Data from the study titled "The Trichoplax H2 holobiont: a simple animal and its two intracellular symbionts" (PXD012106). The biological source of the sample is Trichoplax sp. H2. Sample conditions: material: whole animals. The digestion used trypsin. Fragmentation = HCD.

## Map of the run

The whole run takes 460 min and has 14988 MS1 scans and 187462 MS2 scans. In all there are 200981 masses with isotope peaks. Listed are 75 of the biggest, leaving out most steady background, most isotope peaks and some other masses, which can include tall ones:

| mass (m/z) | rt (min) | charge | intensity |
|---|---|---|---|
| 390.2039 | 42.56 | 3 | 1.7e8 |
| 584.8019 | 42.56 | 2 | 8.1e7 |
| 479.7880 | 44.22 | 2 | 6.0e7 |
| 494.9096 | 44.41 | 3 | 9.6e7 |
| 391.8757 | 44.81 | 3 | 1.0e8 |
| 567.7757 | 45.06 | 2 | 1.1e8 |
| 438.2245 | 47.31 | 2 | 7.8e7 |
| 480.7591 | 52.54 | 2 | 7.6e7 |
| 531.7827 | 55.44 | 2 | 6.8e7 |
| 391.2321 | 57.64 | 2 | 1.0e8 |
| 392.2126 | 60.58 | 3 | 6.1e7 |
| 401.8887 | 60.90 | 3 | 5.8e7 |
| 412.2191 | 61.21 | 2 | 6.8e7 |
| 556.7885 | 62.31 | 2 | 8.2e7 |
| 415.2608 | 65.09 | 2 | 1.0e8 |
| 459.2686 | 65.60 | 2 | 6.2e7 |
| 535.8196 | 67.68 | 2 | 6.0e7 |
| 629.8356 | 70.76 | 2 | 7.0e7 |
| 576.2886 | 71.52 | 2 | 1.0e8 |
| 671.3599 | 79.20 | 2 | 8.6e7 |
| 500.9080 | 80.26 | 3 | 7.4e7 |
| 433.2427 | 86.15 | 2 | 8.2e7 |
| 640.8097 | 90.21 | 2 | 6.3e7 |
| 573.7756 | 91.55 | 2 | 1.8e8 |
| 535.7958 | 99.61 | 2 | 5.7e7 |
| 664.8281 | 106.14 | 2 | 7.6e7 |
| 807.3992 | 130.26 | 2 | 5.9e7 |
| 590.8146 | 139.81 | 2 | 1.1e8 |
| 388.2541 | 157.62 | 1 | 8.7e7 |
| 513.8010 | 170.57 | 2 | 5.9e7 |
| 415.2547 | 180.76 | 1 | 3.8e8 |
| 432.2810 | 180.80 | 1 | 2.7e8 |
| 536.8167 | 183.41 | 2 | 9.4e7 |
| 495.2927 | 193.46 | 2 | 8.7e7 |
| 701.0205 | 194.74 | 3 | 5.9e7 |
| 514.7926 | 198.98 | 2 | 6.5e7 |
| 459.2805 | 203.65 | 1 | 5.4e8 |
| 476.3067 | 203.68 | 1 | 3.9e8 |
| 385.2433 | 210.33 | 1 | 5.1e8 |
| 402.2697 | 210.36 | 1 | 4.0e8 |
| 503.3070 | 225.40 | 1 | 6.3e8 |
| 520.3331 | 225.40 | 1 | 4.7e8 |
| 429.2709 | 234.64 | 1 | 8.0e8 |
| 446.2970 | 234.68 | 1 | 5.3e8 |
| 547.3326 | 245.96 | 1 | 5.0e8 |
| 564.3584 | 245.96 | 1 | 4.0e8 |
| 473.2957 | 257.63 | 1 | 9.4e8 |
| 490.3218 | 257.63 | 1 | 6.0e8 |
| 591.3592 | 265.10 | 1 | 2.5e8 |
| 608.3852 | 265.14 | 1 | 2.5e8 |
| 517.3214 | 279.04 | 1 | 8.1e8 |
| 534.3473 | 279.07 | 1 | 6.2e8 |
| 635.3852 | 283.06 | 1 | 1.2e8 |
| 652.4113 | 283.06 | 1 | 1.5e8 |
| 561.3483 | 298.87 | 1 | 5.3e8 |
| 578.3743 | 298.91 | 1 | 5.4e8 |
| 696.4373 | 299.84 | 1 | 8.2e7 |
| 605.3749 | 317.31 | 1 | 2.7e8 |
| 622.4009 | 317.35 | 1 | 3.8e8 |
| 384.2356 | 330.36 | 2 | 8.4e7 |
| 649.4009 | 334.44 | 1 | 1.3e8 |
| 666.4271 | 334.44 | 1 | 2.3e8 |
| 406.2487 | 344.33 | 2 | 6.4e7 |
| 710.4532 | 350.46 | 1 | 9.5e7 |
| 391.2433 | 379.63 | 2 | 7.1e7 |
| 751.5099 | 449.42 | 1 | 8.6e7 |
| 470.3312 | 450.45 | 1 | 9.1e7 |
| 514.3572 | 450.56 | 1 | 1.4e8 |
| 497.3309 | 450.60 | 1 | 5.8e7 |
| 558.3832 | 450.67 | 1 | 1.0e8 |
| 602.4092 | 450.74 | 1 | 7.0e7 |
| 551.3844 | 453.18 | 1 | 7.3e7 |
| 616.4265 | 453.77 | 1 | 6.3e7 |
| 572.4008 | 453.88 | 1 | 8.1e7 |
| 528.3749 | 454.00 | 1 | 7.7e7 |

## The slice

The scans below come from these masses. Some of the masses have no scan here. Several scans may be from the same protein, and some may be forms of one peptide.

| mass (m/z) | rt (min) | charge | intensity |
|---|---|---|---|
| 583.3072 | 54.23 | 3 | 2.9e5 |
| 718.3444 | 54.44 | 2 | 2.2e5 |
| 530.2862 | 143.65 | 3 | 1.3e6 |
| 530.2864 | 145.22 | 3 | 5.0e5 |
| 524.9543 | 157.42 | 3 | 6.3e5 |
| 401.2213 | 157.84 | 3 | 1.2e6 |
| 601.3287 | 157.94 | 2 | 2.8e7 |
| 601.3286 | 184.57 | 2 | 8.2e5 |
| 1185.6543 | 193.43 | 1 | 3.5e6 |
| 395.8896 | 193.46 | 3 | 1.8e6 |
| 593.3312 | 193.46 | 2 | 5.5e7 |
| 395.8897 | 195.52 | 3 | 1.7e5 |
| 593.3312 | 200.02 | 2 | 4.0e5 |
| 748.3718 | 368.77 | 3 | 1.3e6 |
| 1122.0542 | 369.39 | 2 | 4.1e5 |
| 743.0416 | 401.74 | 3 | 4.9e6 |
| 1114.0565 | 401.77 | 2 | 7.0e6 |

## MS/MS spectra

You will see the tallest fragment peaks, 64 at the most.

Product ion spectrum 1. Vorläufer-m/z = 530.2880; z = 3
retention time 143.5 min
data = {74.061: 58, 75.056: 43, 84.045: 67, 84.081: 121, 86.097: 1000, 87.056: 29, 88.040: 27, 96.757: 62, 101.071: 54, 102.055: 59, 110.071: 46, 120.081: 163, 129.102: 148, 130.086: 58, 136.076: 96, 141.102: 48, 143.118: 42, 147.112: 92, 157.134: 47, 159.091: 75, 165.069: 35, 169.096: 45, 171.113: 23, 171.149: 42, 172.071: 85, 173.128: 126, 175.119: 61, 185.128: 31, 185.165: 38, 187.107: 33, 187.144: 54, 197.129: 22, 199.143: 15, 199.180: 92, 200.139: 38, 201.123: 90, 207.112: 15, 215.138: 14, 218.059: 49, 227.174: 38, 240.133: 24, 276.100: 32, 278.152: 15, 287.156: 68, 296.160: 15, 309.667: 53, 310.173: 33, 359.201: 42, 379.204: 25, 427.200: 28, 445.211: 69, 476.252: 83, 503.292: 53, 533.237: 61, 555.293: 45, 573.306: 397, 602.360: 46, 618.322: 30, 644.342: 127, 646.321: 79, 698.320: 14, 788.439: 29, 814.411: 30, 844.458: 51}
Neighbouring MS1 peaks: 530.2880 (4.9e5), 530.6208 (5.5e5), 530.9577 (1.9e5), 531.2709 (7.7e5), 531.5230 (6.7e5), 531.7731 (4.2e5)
Possible identities:
1. M(+15.99)QKEIVSLAPPTMK (prob. 0.99)
Protein: Actin (actin, Q7YTV5, Trichoplax adhaerens)
Assignments: {"y1+ +K": 147.112, "y1++": 74.061, "y2+ +M": 278.152, "y3+ +T": 379.204, "y4+ +P": 476.252, "y5+ +P": 573.306, "y5++": 287.156, "y6+ +A": 644.342, "y8+ +SL": 844.458, "b2+ +M(+15.99)Q": 276.100, "b4+ +KE": 533.237, "b5+ +I": 646.321, "y1-H2O+": 129.102, "y1-NH3+": 130.086, "y5-H2O+": 555.293, "b7-H2O+": 814.411, "a5+": 618.322, "internal AP-CO": 141.102, "internal LA-CO": 157.134, "internal AP": 169.096, "internal SL-CO": 173.128, "internal LA": 185.128, "internal VS": 187.107, "internal SL": 201.123, "internal PPT": 296.160, "internal PPTM": 427.200, "E-H2O immonium": 84.045, "K-NH3 immonium": 84.081, "L/I immonium": 86.097, "Q immonium": 101.071, "E immonium": 102.055}

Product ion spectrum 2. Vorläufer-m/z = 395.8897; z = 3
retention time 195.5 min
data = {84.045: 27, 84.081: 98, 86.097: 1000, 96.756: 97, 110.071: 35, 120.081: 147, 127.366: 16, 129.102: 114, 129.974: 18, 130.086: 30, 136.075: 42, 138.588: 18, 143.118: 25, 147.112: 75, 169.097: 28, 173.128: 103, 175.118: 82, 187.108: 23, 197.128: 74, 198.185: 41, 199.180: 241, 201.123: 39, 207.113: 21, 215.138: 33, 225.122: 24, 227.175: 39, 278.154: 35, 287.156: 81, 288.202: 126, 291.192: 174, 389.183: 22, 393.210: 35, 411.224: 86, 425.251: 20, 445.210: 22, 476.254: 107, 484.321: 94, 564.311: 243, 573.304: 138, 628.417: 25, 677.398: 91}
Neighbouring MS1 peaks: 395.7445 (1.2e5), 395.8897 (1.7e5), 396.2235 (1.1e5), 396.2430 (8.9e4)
Against scan 1, the neutral mass is about 403.19 Da lighter. The peaks in common include that scan's y1+, y2+, y4+, y5+ and y5++.
Possible identities:
1. EIVSLAPPTMK (prob. 0.90)
Protein: Actin (actin, Q7YTV5, Trichoplax adhaerens)
Assignments: {"y1+ +K": 147.112, "y2+ +M": 278.154, "y4+ +PT": 476.254, "y5+ +P": 573.304, "y5++": 287.156, "y1-H2O+": 129.102, "y1-NH3+": 130.086, "b2-H2O+": 225.122, "b4-H2O+": 411.224, "a2+": 215.138, "internal AP": 169.097, "internal SL-CO": 173.128, "internal VS": 187.108, "internal SL": 201.123, "E-H2O immonium": 84.045, "K-NH3 immonium": 84.081, "L/I immonium": 86.097}

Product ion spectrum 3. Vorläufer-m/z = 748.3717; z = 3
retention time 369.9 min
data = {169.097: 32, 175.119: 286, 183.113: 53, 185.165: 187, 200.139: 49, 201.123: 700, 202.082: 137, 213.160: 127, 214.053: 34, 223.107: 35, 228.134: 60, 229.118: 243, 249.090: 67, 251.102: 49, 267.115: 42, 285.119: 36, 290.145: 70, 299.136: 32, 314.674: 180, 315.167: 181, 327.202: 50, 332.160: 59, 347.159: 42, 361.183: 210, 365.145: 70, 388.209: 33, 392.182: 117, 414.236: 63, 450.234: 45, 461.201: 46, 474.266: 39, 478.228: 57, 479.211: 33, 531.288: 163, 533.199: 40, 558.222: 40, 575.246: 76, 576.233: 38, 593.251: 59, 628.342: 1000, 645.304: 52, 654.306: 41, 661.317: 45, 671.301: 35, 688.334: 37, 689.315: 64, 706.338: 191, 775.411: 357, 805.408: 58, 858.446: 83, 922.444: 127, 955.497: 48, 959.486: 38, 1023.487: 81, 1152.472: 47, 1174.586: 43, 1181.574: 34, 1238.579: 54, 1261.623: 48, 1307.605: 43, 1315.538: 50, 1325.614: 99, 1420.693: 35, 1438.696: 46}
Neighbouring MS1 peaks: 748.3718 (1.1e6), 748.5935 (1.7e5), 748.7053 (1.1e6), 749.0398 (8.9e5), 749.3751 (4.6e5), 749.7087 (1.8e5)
Possible identities:
1. DLYSNIVLSGGTTM(+15.99)FPGIADR (prob. 0.99)
Protein: Actin (actin, Q7YTV5, Trichoplax adhaerens)
Assignments: {"y1+ +R": 175.119, "y2+ +D": 290.145, "y3+ +A": 361.183, "y4+ +I": 474.266, "y5+ +G": 531.288, "y6+ +P": 628.342, "y6++": 314.674, "y7+ +F": 775.411, "y7++": 388.209, "y8+ +M(+15.99)": 922.444, "y9+ +T": 1023.487, "y12+ +GGT": 1238.579, "y13+ +S": 1325.614, "y14+ +L": 1438.696, "b2+ +DL": 229.118, "b3+ +Y": 392.182, "b4+ +S": 479.211, "b5+ +N": 593.251, "b6+ +I": 706.338, "b7+ +V": 805.408, "y8-CH4SO+": 858.446, "y12-CH4SO+": 1174.586, "y13-CH4SO+": 1261.623, "y13-H2O+": 1307.605, "y13-H2O++": 654.306, "y14-H2O+": 1420.693, "b4-H2O+": 461.201, "b5-H2O+": 575.246, "b5-NH3+": 576.233, "b6-H2O+": 688.334, "b6-NH3+": 689.315, "a2+": 201.123, "internal IV-CO": 185.165, "internal NI-CO": 200.139, "internal SN": 202.082, "internal IV": 213.160, "internal YS-CO": 223.107, "internal NI": 228.134, "internal TM(+15.99)": 249.090, "internal YS": 251.102, "internal SNI": 315.167, "internal NIV": 327.202, "internal YSN": 365.145, "internal SNIV": 414.236, "internal LYSN": 478.228}

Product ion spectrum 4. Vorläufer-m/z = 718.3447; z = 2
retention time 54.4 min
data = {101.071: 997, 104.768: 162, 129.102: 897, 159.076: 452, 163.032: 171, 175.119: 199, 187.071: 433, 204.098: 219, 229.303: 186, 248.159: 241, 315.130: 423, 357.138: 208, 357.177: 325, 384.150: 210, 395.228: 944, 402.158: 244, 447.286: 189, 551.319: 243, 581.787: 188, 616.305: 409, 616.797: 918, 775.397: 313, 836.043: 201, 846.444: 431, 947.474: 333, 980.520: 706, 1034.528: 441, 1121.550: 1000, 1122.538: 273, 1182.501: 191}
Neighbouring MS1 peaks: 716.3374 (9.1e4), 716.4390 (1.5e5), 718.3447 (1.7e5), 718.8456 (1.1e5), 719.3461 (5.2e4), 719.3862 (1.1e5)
Possible identities:
1. DAQSSTASHGVFTK (prob. 0.99)
Protein: Ribosome biogenesis regulatory protein (TRIADDRAFT_52982, B3RMZ7, Trichoplax adhaerens)
Assignments: {"y2+ +TK": 248.159, "y3+ +F": 395.228, "y5+ +GV": 551.319, "y7+ +SH": 775.397, "y8+ +A": 846.444, "y10+ +ST": 1034.528, "y11+ +S": 1121.550, "b2+ +DA": 187.071, "b3+ +Q": 315.130, "b4+ +S": 402.158, "y1-H2O+": 129.102, "y12-H2O++": 616.305, "y12-NH3++": 616.797, "b4-H2O+": 384.150, "a2+": 159.076, "Q immonium": 101.071}

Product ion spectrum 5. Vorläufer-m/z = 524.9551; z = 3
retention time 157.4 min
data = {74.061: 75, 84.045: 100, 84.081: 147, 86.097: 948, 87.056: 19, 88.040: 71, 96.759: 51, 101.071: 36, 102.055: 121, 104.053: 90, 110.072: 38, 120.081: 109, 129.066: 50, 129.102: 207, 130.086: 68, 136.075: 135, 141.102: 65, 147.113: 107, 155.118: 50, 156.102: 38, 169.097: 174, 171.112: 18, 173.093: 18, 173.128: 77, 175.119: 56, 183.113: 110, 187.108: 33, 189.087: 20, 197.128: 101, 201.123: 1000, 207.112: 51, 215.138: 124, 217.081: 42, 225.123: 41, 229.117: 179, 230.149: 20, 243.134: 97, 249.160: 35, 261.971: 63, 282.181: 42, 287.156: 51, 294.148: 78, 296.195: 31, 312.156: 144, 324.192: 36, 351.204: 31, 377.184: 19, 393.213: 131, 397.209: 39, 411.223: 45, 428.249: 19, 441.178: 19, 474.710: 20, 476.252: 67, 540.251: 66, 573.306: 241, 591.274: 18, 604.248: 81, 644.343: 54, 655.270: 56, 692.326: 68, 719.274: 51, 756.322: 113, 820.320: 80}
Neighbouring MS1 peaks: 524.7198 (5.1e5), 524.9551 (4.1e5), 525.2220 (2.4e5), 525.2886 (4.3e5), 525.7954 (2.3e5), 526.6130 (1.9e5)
Compared with scan 1, the neutral mass is about 16.00 Da lighter. Recurring here: scan 1's y1+, y1++, y4+, y5+, y5++ and y6+.
Possible identities:
1. MQKEIVSLAPPTMK (prob. 0.90)
Protein: Actin (actin, Q7YTV5, Trichoplax adhaerens)
Assignments: {"y1+ +K": 147.113, "y1++": 74.061, "y4+ +PTM": 476.252, "y5+ +P": 573.306, "y5++": 287.156, "y6+ +A": 644.343, "y1-H2O+": 129.102, "y1-NH3+": 130.086, "internal LAP": 282.181, "E-H2O immonium": 84.045, "K-NH3 immonium": 84.081, "L/I immonium": 86.097, "Q immonium": 101.071, "E immonium": 102.055, "M immonium": 104.053}

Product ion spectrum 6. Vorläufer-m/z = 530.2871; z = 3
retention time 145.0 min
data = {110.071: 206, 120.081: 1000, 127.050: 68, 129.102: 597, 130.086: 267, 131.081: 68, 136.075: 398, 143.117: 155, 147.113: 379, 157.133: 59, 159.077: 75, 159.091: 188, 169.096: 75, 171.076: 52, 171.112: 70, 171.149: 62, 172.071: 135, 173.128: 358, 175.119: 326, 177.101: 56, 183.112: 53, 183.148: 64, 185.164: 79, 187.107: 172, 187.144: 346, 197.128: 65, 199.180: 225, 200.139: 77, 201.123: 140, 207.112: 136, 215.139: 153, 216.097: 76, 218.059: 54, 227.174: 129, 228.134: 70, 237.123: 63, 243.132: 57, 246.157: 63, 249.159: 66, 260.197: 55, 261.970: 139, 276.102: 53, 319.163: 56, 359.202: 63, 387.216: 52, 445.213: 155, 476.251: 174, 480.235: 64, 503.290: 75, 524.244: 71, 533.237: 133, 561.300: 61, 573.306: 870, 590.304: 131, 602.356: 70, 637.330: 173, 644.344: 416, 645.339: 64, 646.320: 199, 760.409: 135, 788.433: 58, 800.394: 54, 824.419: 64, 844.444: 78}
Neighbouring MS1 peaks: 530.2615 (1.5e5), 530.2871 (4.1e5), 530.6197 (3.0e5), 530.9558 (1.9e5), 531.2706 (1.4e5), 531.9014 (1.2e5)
The same precursor as scan 1. Recurring here: that scan's b2+, b4+, b5+, y1+, y4+, y5+, y6+ and y8+.
Possible identities:
1. M(+15.99)QKEIVSLAPPTMK (prob. 0.99)
Protein: Actin (actin, Q7YTV5, Trichoplax adhaerens)
Assignments: {"y1+ +K": 147.113, "y4+ +PTM": 476.251, "y5+ +P": 573.306, "y6+ +A": 644.344, "y8+ +SL": 844.444, "b2+ +M(+15.99)Q": 276.102, "b4+ +KE": 533.237, "b5+ +I": 646.320, "y1-H2O+": 129.102, "y1-NH3+": 130.086}

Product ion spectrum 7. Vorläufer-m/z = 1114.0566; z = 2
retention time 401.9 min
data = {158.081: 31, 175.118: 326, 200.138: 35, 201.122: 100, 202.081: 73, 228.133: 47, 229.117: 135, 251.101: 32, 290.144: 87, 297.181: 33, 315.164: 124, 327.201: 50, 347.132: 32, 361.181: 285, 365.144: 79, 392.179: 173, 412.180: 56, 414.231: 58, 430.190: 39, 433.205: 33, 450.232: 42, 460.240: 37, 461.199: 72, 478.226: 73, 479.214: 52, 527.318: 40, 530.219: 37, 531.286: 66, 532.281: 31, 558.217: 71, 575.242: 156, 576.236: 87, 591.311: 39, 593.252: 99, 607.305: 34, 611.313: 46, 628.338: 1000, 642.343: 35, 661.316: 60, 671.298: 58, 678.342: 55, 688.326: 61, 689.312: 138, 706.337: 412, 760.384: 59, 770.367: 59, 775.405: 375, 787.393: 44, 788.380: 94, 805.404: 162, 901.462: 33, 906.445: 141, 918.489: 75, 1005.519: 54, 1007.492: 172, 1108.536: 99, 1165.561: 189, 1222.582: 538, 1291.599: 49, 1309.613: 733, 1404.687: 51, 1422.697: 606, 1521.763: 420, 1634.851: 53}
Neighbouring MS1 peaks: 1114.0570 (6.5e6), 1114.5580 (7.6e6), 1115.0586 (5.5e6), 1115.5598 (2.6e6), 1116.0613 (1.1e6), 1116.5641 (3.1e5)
Against scan 3, this peptide measures about 15.99 Da lighter. The peaks in common include scan 3's b6+, b7+, y1+, y2+, y3+, y5+, y6+ and y7+. Shifted by that mass: scan 3's y8+ to 906.445, y9+ to 1007.492, y12+ to 1222.582, y13+ to 1309.613, y14+ to 1422.697.
Possible identities:
1. DLYSNIVLSGGTTMFPGIADR (prob. 0.99)
Protein: Actin (actin, Q7YTV5, Trichoplax adhaerens)
Assignments: {"y1+ +R": 175.118, "y2+ +D": 290.144, "y3+ +A": 361.181, "y5+ +GI": 531.286, "y6+ +P": 628.338, "y7+ +F": 775.405, "y8+ +M": 906.445, "y9+ +T": 1007.492, "y10+ +T": 1108.536, "y11+ +G": 1165.561, "y12+ +G": 1222.582, "y13+ +S": 1309.613, "y14+ +L": 1422.697, "y15+ +V": 1521.763, "y16+ +I": 1634.851, "b2+ +DL": 229.117, "b3+ +Y": 392.179, "b4+ +S": 479.214, "b5+ +N": 593.252, "b6+ +I": 706.337, "b7+ +V": 805.404, "b8+ +L": 918.489, "b9+ +S": 1005.519, "y6-NH3+": 611.313, "y13-H2O+": 1291.599, "y14-H2O+": 1404.687, "b4-H2O+": 461.199, "b5-H2O+": 575.242, "b6-H2O+": 688.326, "b6-NH3+": 689.312, "b7-H2O+": 787.393, "b7-NH3+": 788.380, "b8-NH3+": 901.462, "a2+": 201.122, "a6+": 678.342, "internal NI-CO": 200.138, "internal SN": 202.081, "internal NI": 228.133, "internal YS": 251.101, "internal SNI": 315.164, "internal NIV": 327.201, "internal YSN-H2O": 347.132, "internal YSN": 365.144, "internal SNIV": 414.231, "internal LYSN": 478.226}

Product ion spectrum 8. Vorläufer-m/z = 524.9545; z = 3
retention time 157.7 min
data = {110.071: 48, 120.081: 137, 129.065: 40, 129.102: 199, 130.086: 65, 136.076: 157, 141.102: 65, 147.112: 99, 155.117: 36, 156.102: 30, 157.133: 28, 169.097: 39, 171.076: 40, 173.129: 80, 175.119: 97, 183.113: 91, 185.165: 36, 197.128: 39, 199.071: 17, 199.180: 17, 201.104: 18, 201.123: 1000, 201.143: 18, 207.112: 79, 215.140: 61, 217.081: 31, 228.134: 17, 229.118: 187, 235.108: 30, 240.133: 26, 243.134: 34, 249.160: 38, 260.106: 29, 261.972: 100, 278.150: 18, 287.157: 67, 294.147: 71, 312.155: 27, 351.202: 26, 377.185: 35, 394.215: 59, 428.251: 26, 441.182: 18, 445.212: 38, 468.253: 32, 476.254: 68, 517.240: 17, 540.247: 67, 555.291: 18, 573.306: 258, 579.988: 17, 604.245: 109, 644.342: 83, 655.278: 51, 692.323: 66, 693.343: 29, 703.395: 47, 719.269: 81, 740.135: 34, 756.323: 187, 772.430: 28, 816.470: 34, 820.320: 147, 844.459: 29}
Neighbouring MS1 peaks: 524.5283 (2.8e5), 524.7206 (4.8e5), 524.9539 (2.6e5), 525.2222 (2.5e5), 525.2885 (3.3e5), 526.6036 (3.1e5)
Same precursor as scan 5 and at about the same time. The peaks in common include that scan's y1+, y4+, y5+, y5++ and y6+.
Possible identities:
1. MQKEIVSLAPPTMK (prob. 0.99)
Protein: Actin (actin, Q7YTV5, Trichoplax adhaerens)
Assignments: {"y1+ +K": 147.112, "y2+ +M": 278.150, "y4+ +PT": 476.254, "y5+ +P": 573.306, "y5++": 287.157, "y6+ +A": 644.342, "y8+ +SL": 844.459, "b2+ +MQ": 260.106, "b4+ +KE": 517.240, "y1-H2O+": 129.102, "y1-NH3+": 130.086, "y5-H2O+": 555.291}
Looks chimeric with: DLTDYM(+15.99)M(+15.99)K, charge 2, m/z 524.72; its peaks: b2+ 229.118, y2+ 294.147, y3+ 441.182, y4+ 604.245, y5+ 719.269, y6+ 820.320

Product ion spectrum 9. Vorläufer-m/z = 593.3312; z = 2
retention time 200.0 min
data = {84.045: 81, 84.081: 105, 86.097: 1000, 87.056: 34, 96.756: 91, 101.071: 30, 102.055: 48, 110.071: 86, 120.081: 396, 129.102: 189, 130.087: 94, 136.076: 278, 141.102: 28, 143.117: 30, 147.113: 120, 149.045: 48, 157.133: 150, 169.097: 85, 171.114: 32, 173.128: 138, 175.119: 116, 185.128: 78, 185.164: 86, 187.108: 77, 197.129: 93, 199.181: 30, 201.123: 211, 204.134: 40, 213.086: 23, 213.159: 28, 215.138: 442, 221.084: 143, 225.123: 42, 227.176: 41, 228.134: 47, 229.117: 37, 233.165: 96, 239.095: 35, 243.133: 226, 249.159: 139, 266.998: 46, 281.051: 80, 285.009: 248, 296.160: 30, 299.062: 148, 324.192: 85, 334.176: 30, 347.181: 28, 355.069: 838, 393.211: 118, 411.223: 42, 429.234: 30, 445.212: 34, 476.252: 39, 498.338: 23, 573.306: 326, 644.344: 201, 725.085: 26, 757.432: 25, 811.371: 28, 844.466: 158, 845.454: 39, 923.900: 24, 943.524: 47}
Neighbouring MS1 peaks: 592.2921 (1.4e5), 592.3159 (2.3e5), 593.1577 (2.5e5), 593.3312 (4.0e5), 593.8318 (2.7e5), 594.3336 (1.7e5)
The same neutral mass as scan 2, at another charge, but 4 min later. Recurring here: that scan's y1+, y4+ and y5+.
Possible identities:
1. EIVSLAPPTMK (prob. 0.99)
Protein: Actin (actin, Q7YTV5, Trichoplax adhaerens)
Assignments: {"y1+ +K": 147.113, "y4+ +PTM": 476.252, "y5+ +P": 573.306, "y6+ +A": 644.344, "y7+ +L": 757.432, "y8+ +S": 844.466, "y9+ +V": 943.524, "b2+ +EI": 243.133, "b4+ +VS": 429.234, "y1-H2O+": 129.102, "y1-NH3+": 130.087, "b2-H2O+": 225.123, "b3-H2O+": 324.192, "b4-H2O+": 411.223, "a1+": 102.055, "a2+": 215.138, "internal PPT": 296.160, "E-H2O immonium": 84.045, "K-NH3 immonium": 84.081, "L/I immonium": 86.097}

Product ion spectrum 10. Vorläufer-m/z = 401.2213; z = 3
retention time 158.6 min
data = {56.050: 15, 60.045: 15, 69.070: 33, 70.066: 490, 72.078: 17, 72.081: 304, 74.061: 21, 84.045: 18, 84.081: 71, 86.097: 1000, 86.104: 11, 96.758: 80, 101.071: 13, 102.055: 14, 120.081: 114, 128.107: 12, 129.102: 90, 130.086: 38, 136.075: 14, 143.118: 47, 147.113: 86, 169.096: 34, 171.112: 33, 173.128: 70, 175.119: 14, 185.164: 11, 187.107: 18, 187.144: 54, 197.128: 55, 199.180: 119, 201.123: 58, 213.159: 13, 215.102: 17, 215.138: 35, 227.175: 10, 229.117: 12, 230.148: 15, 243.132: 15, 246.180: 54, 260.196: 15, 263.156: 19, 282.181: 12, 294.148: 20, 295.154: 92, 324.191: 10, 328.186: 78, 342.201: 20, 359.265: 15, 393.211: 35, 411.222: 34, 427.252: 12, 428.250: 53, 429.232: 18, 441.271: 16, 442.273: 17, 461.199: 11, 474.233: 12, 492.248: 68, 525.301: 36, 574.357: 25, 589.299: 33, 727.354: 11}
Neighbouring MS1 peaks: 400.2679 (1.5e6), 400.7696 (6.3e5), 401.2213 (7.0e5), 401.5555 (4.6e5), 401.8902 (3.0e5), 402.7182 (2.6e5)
Relative to scan 9, this peptide measures about 15.99 Da heavier. Shared peaks include that scan's b2+, b4+ and y1+. Shifted by that mass: that scan's y4+ to 492.248, y5+ to 589.299.
Possible identities:
1. EIVSLAPPTM(+15.99)K (prob. 0.99)
Protein: Actin (actin, Q7YTV5, Trichoplax adhaerens)
Assignments: {"y1+ +K": 147.113, "y1++": 74.061, "y2+ +M(+15.99)": 294.148, "y4+ +PT": 492.248, "y5+ +P": 589.299, "y5++": 295.154, "b2+ +EI": 243.132, "b3+ +V": 342.201, "b4+ +S": 429.232, "y1-H2O+": 129.102, "y1-NH3+": 130.086, "y2-CH4SO+": 230.148, "y4-CH4SO+": 428.250, "y4-H2O+": 474.233, "y5-CH4SO+": 525.301, "y5-CH4SO++": 263.156, "b3-H2O+": 324.191, "b4-H2O+": 411.222, "a1+": 102.055, "a2+": 215.138, "internal AP": 169.096, "internal SL-CO": 173.128, "internal IV-CO": 185.164, "internal VS": 187.107, "internal SL": 201.123, "internal IV": 213.159, "internal LAP": 282.181, "S immonium": 60.045, "P immonium": 70.066, "V immonium": 72.081, "E-H2O immonium": 84.045, "K-NH3 immonium": 84.081, "L/I immonium": 86.097}

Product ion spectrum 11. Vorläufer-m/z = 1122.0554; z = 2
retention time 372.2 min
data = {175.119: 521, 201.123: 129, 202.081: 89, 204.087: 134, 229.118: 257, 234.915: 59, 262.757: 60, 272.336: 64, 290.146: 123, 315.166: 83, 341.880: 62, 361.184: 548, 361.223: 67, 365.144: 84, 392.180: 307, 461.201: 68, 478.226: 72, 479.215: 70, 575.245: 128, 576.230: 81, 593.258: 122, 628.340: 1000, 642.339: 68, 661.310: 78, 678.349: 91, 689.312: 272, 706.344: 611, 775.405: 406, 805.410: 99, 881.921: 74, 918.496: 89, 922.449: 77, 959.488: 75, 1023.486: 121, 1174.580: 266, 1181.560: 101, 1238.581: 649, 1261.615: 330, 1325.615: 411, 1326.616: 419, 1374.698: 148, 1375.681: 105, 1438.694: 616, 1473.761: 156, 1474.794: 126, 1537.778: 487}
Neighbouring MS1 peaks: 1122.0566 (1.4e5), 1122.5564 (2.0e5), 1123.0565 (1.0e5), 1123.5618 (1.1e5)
The same neutral mass as scan 3, at another charge, but 2 min later. The peaks in common include scan 3's y3+, y6+, y7+, y8+, y9+, y12+, y13+ and y14+.
Possible identities:
1. DLYSNIVLSGGTTM(+15.99)FPGIADR (prob. 0.99)
Protein: Actin (actin, Q7YTV5, Trichoplax adhaerens)
Assignments: {"y1+ +R": 175.119, "y2+ +D": 290.146, "y3+ +A": 361.184, "y6+ +PGI": 628.340, "y7+ +F": 775.405, "y8+ +M(+15.99)": 922.449, "y9+ +T": 1023.486, "y11+ +GT": 1181.560, "y12+ +G": 1238.581, "y13+ +S": 1325.615, "y14+ +L": 1438.694, "y15+ +V": 1537.778, "b2+ +DL": 229.118, "b3+ +Y": 392.180, "b4+ +S": 479.215, "b5+ +N": 593.258, "b6+ +I": 706.344, "b7+ +V": 805.410, "b8+ +L": 918.496, "y9-CH4SO+": 959.488, "y12-CH4SO+": 1174.580, "y13-CH4SO+": 1261.615, "y14-CH4SO+": 1374.698, "y15-CH4SO+": 1473.761, "b4-H2O+": 461.201, "b5-H2O+": 575.245, "b5-NH3+": 576.230, "b6-NH3+": 689.312, "a2+": 201.123, "a6+": 678.349, "internal SN": 202.081, "internal SNI": 315.166, "internal YSN": 365.144, "internal LYSN": 478.226, "y13+ isotope": 1326.616}

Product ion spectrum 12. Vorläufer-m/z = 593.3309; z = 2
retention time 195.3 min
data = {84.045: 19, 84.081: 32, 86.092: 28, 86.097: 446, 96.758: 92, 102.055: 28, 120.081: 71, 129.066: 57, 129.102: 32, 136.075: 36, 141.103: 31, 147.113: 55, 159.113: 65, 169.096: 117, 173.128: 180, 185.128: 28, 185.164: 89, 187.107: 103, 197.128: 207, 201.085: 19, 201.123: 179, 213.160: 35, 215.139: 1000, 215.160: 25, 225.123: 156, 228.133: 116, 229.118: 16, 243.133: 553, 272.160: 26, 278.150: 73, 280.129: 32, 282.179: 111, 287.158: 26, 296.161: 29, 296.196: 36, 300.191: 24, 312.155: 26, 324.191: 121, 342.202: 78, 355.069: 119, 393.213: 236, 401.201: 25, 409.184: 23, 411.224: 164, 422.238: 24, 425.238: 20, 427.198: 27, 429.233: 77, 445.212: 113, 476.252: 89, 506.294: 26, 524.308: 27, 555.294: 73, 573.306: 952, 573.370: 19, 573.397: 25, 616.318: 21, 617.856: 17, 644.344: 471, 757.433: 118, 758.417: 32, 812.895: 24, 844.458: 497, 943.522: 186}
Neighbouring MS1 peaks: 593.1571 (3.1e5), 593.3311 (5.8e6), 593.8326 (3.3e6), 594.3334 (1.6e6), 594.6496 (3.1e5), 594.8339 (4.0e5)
Same neutral mass as scan 2, at another charge and at about the same time. Shared peaks include scan 2's y1+, y2+, y4+, y5+ and y5++.
Possible identities:
1. EIVSLAPPTMK (prob. 0.99)
Protein: Actin (actin, Q7YTV5, Trichoplax adhaerens)
Assignments: {"y1+ +K": 147.113, "y2+ +M": 278.150, "y4+ +PT": 476.252, "y5+ +P": 573.306, "y5++": 287.158, "y6+ +A": 644.344, "y7+ +L": 757.433, "y8+ +S": 844.458, "y9+ +V": 943.522, "b2+ +EI": 243.133, "b3+ +V": 342.202, "b4+ +S": 429.233, "y1-H2O+": 129.102, "y5-H2O+": 555.294, "b2-H2O+": 225.123, "b3-H2O+": 324.191, "b4-H2O+": 411.224, "b5-H2O+": 524.308, "a1+": 102.055, "a2+": 215.139, "internal AP-CO": 141.103, "internal VS-CO": 159.113, "internal AP": 169.096, "internal SL-CO": 173.128, "internal LA": 185.128, "internal IV-CO": 185.164, "internal VS": 187.107, "internal SL": 201.123, "internal IV": 213.160, "internal SLA": 272.160, "internal LAP": 282.179, "internal PPT": 296.161, "internal IVS": 300.191, "internal PPTM": 427.198, "E-H2O immonium": 84.045, "K-NH3 immonium": 84.081, "L/I immonium": 86.097}

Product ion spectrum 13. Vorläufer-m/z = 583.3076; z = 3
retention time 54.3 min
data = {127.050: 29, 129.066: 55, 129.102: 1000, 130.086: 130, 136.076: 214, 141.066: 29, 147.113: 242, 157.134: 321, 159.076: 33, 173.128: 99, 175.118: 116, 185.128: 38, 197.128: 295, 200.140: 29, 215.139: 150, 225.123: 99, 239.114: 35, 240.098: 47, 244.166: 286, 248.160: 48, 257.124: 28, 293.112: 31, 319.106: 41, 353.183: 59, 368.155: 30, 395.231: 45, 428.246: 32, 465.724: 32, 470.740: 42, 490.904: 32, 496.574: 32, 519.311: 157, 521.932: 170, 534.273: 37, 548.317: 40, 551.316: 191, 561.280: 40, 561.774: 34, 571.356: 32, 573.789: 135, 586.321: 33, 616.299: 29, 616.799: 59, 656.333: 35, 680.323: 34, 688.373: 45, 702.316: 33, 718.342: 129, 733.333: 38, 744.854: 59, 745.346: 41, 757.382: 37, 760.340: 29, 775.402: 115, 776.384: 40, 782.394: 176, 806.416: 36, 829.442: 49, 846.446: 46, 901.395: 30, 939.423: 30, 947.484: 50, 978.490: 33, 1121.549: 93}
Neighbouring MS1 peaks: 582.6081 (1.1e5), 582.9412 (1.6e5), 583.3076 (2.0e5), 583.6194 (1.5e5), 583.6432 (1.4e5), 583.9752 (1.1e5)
Compared with scan 4, the neutral mass is about 312.23 Da heavier. Recurring here: that scan's y2+, y3+, y5+, y7+, y8+ and y11+.
Possible identities:
1. AIKDAQSSTASHGVFTK (prob. 0.90)
Protein: Ribosome biogenesis regulatory protein (TRIADDRAFT_52982, B3RMZ7, Trichoplax adhaerens)
Assignments: {"y1+ +K": 147.113, "y2+ +T": 248.160, "y3+ +F": 395.231, "y5+ +GV": 551.316, "y6+ +H": 688.373, "y7+ +S": 775.402, "y8+ +A": 846.446, "y9+ +T": 947.484, "y11+ +SS": 1121.549, "y11++": 561.280, "y14++ +DAQ": 718.342, "y15++ +K": 782.394, "b2+ +AI": 185.128, "b4+ +KD": 428.246, "y1-H2O+": 129.102, "y1-NH3+": 130.086, "y12-H2O++": 616.299, "y12-NH3++": 616.799, "a2+": 157.134}

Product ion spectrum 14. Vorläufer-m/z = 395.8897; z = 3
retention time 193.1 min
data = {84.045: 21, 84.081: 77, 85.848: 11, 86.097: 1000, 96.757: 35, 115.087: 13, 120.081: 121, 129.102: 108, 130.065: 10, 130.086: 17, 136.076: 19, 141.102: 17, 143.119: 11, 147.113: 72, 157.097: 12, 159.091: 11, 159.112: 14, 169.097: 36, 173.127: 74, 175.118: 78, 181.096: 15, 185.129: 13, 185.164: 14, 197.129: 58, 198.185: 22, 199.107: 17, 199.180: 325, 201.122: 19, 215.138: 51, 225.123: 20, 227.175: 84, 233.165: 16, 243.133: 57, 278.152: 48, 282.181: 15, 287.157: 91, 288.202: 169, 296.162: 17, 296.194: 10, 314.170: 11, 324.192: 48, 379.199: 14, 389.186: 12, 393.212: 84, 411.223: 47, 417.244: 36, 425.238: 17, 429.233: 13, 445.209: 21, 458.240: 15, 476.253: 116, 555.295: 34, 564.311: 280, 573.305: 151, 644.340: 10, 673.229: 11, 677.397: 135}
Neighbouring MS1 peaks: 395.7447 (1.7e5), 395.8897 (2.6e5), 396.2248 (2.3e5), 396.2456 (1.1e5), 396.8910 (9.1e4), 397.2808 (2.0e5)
Same precursor as scan 2, but 2 min earlier. Shared peaks include that scan's y1+, y2+, y4+, y5+ and y5++.
Possible identities:
1. EIVSLAPPTMK (prob. 0.99)
Protein: Actin (actin, Q7YTV5, Trichoplax adhaerens)
Assignments: {"y1+ +K": 147.113, "y2+ +M": 278.152, "y3+ +T": 379.199, "y4+ +P": 476.253, "y5+ +P": 573.305, "y5++": 287.157, "y6+ +A": 644.340, "b2+ +EI": 243.133, "b4+ +VS": 429.233, "y1-H2O+": 129.102, "y1-NH3+": 130.086, "y3-H2O++": 181.096, "y4-H2O+": 458.240, "y5-H2O+": 555.295, "b2-H2O+": 225.123, "b3-H2O+": 324.192, "b4-H2O+": 411.223, "a2+": 215.138, "internal AP-CO": 141.102, "internal AP": 169.097, "internal SL-CO": 173.127, "internal LA": 185.129, "internal PT": 199.107, "internal SL": 201.122, "internal LAP": 282.181, "internal PPT": 296.162, "E-H2O immonium": 84.045, "K-NH3 immonium": 84.081, "L/I immonium": 86.097}

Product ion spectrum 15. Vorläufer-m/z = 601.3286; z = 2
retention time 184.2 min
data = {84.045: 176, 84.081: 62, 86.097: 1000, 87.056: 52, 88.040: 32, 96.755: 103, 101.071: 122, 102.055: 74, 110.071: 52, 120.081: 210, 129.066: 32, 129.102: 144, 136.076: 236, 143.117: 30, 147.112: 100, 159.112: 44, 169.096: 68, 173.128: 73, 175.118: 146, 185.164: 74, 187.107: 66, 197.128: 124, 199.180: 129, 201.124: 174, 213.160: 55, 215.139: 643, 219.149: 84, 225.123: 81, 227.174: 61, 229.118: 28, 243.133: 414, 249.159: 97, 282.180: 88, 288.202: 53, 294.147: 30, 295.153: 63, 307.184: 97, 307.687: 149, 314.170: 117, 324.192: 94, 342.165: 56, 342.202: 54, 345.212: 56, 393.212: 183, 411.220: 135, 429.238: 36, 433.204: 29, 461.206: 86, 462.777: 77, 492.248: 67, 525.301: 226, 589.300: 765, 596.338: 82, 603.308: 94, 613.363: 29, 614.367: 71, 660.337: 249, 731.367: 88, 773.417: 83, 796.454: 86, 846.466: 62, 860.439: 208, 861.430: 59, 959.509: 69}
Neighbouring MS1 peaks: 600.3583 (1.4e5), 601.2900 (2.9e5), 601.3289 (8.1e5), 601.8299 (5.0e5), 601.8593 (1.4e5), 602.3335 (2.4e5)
Same neutral mass as scan 10, at another charge, but 26 min later. The peaks in common include that scan's b2+, b3+, b4+, y1+, y2+, y4+, y5+ and y5++.
Possible identities:
1. EIVSLAPPTM(+15.99)K (prob. 0.99)
Protein: Actin (actin, Q7YTV5, Trichoplax adhaerens)
Assignments: {"y1+ +K": 147.112, "y2+ +M(+15.99)": 294.147, "y4+ +PT": 492.248, "y5+ +P": 589.300, "y5++": 295.153, "y6+ +A": 660.337, "y7+ +L": 773.417, "y8+ +S": 860.439, "y9+ +V": 959.509, "b2+ +EI": 243.133, "b3+ +V": 342.202, "b4+ +S": 429.238, "b6+ +LA": 613.363, "y1-H2O+": 129.102, "y5-CH4SO+": 525.301, "y6-CH4SO+": 596.338, "y8-CH4SO+": 796.454, "b2-H2O+": 225.123, "b3-H2O+": 324.192, "b4-H2O+": 411.220, "a1+": 102.055, "a2+": 215.139, "internal VS-CO": 159.112, "internal AP": 169.096, "internal SL-CO": 173.128, "internal IV-CO": 185.164, "internal VS": 187.107, "internal SL": 201.124, "internal IV": 213.160, "internal LAP": 282.180, "E-H2O immonium": 84.045, "K-NH3 immonium": 84.081, "L/I immonium": 86.097}

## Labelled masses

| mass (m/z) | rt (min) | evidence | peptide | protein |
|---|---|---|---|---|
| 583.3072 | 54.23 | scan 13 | AIKDAQSSTASHGVFTK | Ribosome biogenesis regulatory protein (B3RMZ7) |
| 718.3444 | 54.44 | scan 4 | DAQSSTASHGVFTK | Ribosome biogenesis regulatory protein (B3RMZ7) |
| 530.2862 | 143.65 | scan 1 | M(+15.99)QKEIVSLAPPTMK | actin |
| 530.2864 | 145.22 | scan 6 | M(+15.99)QKEIVSLAPPTMK | actin |
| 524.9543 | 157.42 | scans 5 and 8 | MQKEIVSLAPPTMK | actin |
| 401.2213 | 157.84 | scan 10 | EIVSLAPPTM(+15.99)K | actin |
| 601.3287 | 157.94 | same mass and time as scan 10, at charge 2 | EIVSLAPPTM(+15.99)K | actin |
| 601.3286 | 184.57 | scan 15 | EIVSLAPPTM(+15.99)K | actin |
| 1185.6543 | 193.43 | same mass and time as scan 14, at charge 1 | EIVSLAPPTMK | actin |
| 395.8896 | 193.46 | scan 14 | EIVSLAPPTMK | actin |
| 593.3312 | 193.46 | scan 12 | EIVSLAPPTMK | actin |
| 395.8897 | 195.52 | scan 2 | EIVSLAPPTMK | actin |
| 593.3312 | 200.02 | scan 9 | EIVSLAPPTMK | actin |
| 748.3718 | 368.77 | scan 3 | DLYSNIVLSGGTTM(+15.99)FPGIADR | actin |
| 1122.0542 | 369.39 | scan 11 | DLYSNIVLSGGTTM(+15.99)FPGIADR | actin |
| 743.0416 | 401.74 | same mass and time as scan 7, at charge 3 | DLYSNIVLSGGTTMFPGIADR | actin |
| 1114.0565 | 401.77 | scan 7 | DLYSNIVLSGGTTMFPGIADR | actin |

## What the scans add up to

- Scans 1, 2, 3, 5, 6, 7, 8, 9, 10, 11, 12, 14 and 15: 3 peptides of Actin (actin, Q7YTV5, Trichoplax adhaerens). These scans cover residues 293-327 of its 376 residues.
- Scans 4 and 13: 2 peptides of Ribosome biogenesis regulatory protein (TRIADDRAFT_52982, B3RMZ7, Trichoplax adhaerens). These scans cover residues 231-247 of its 348 residues.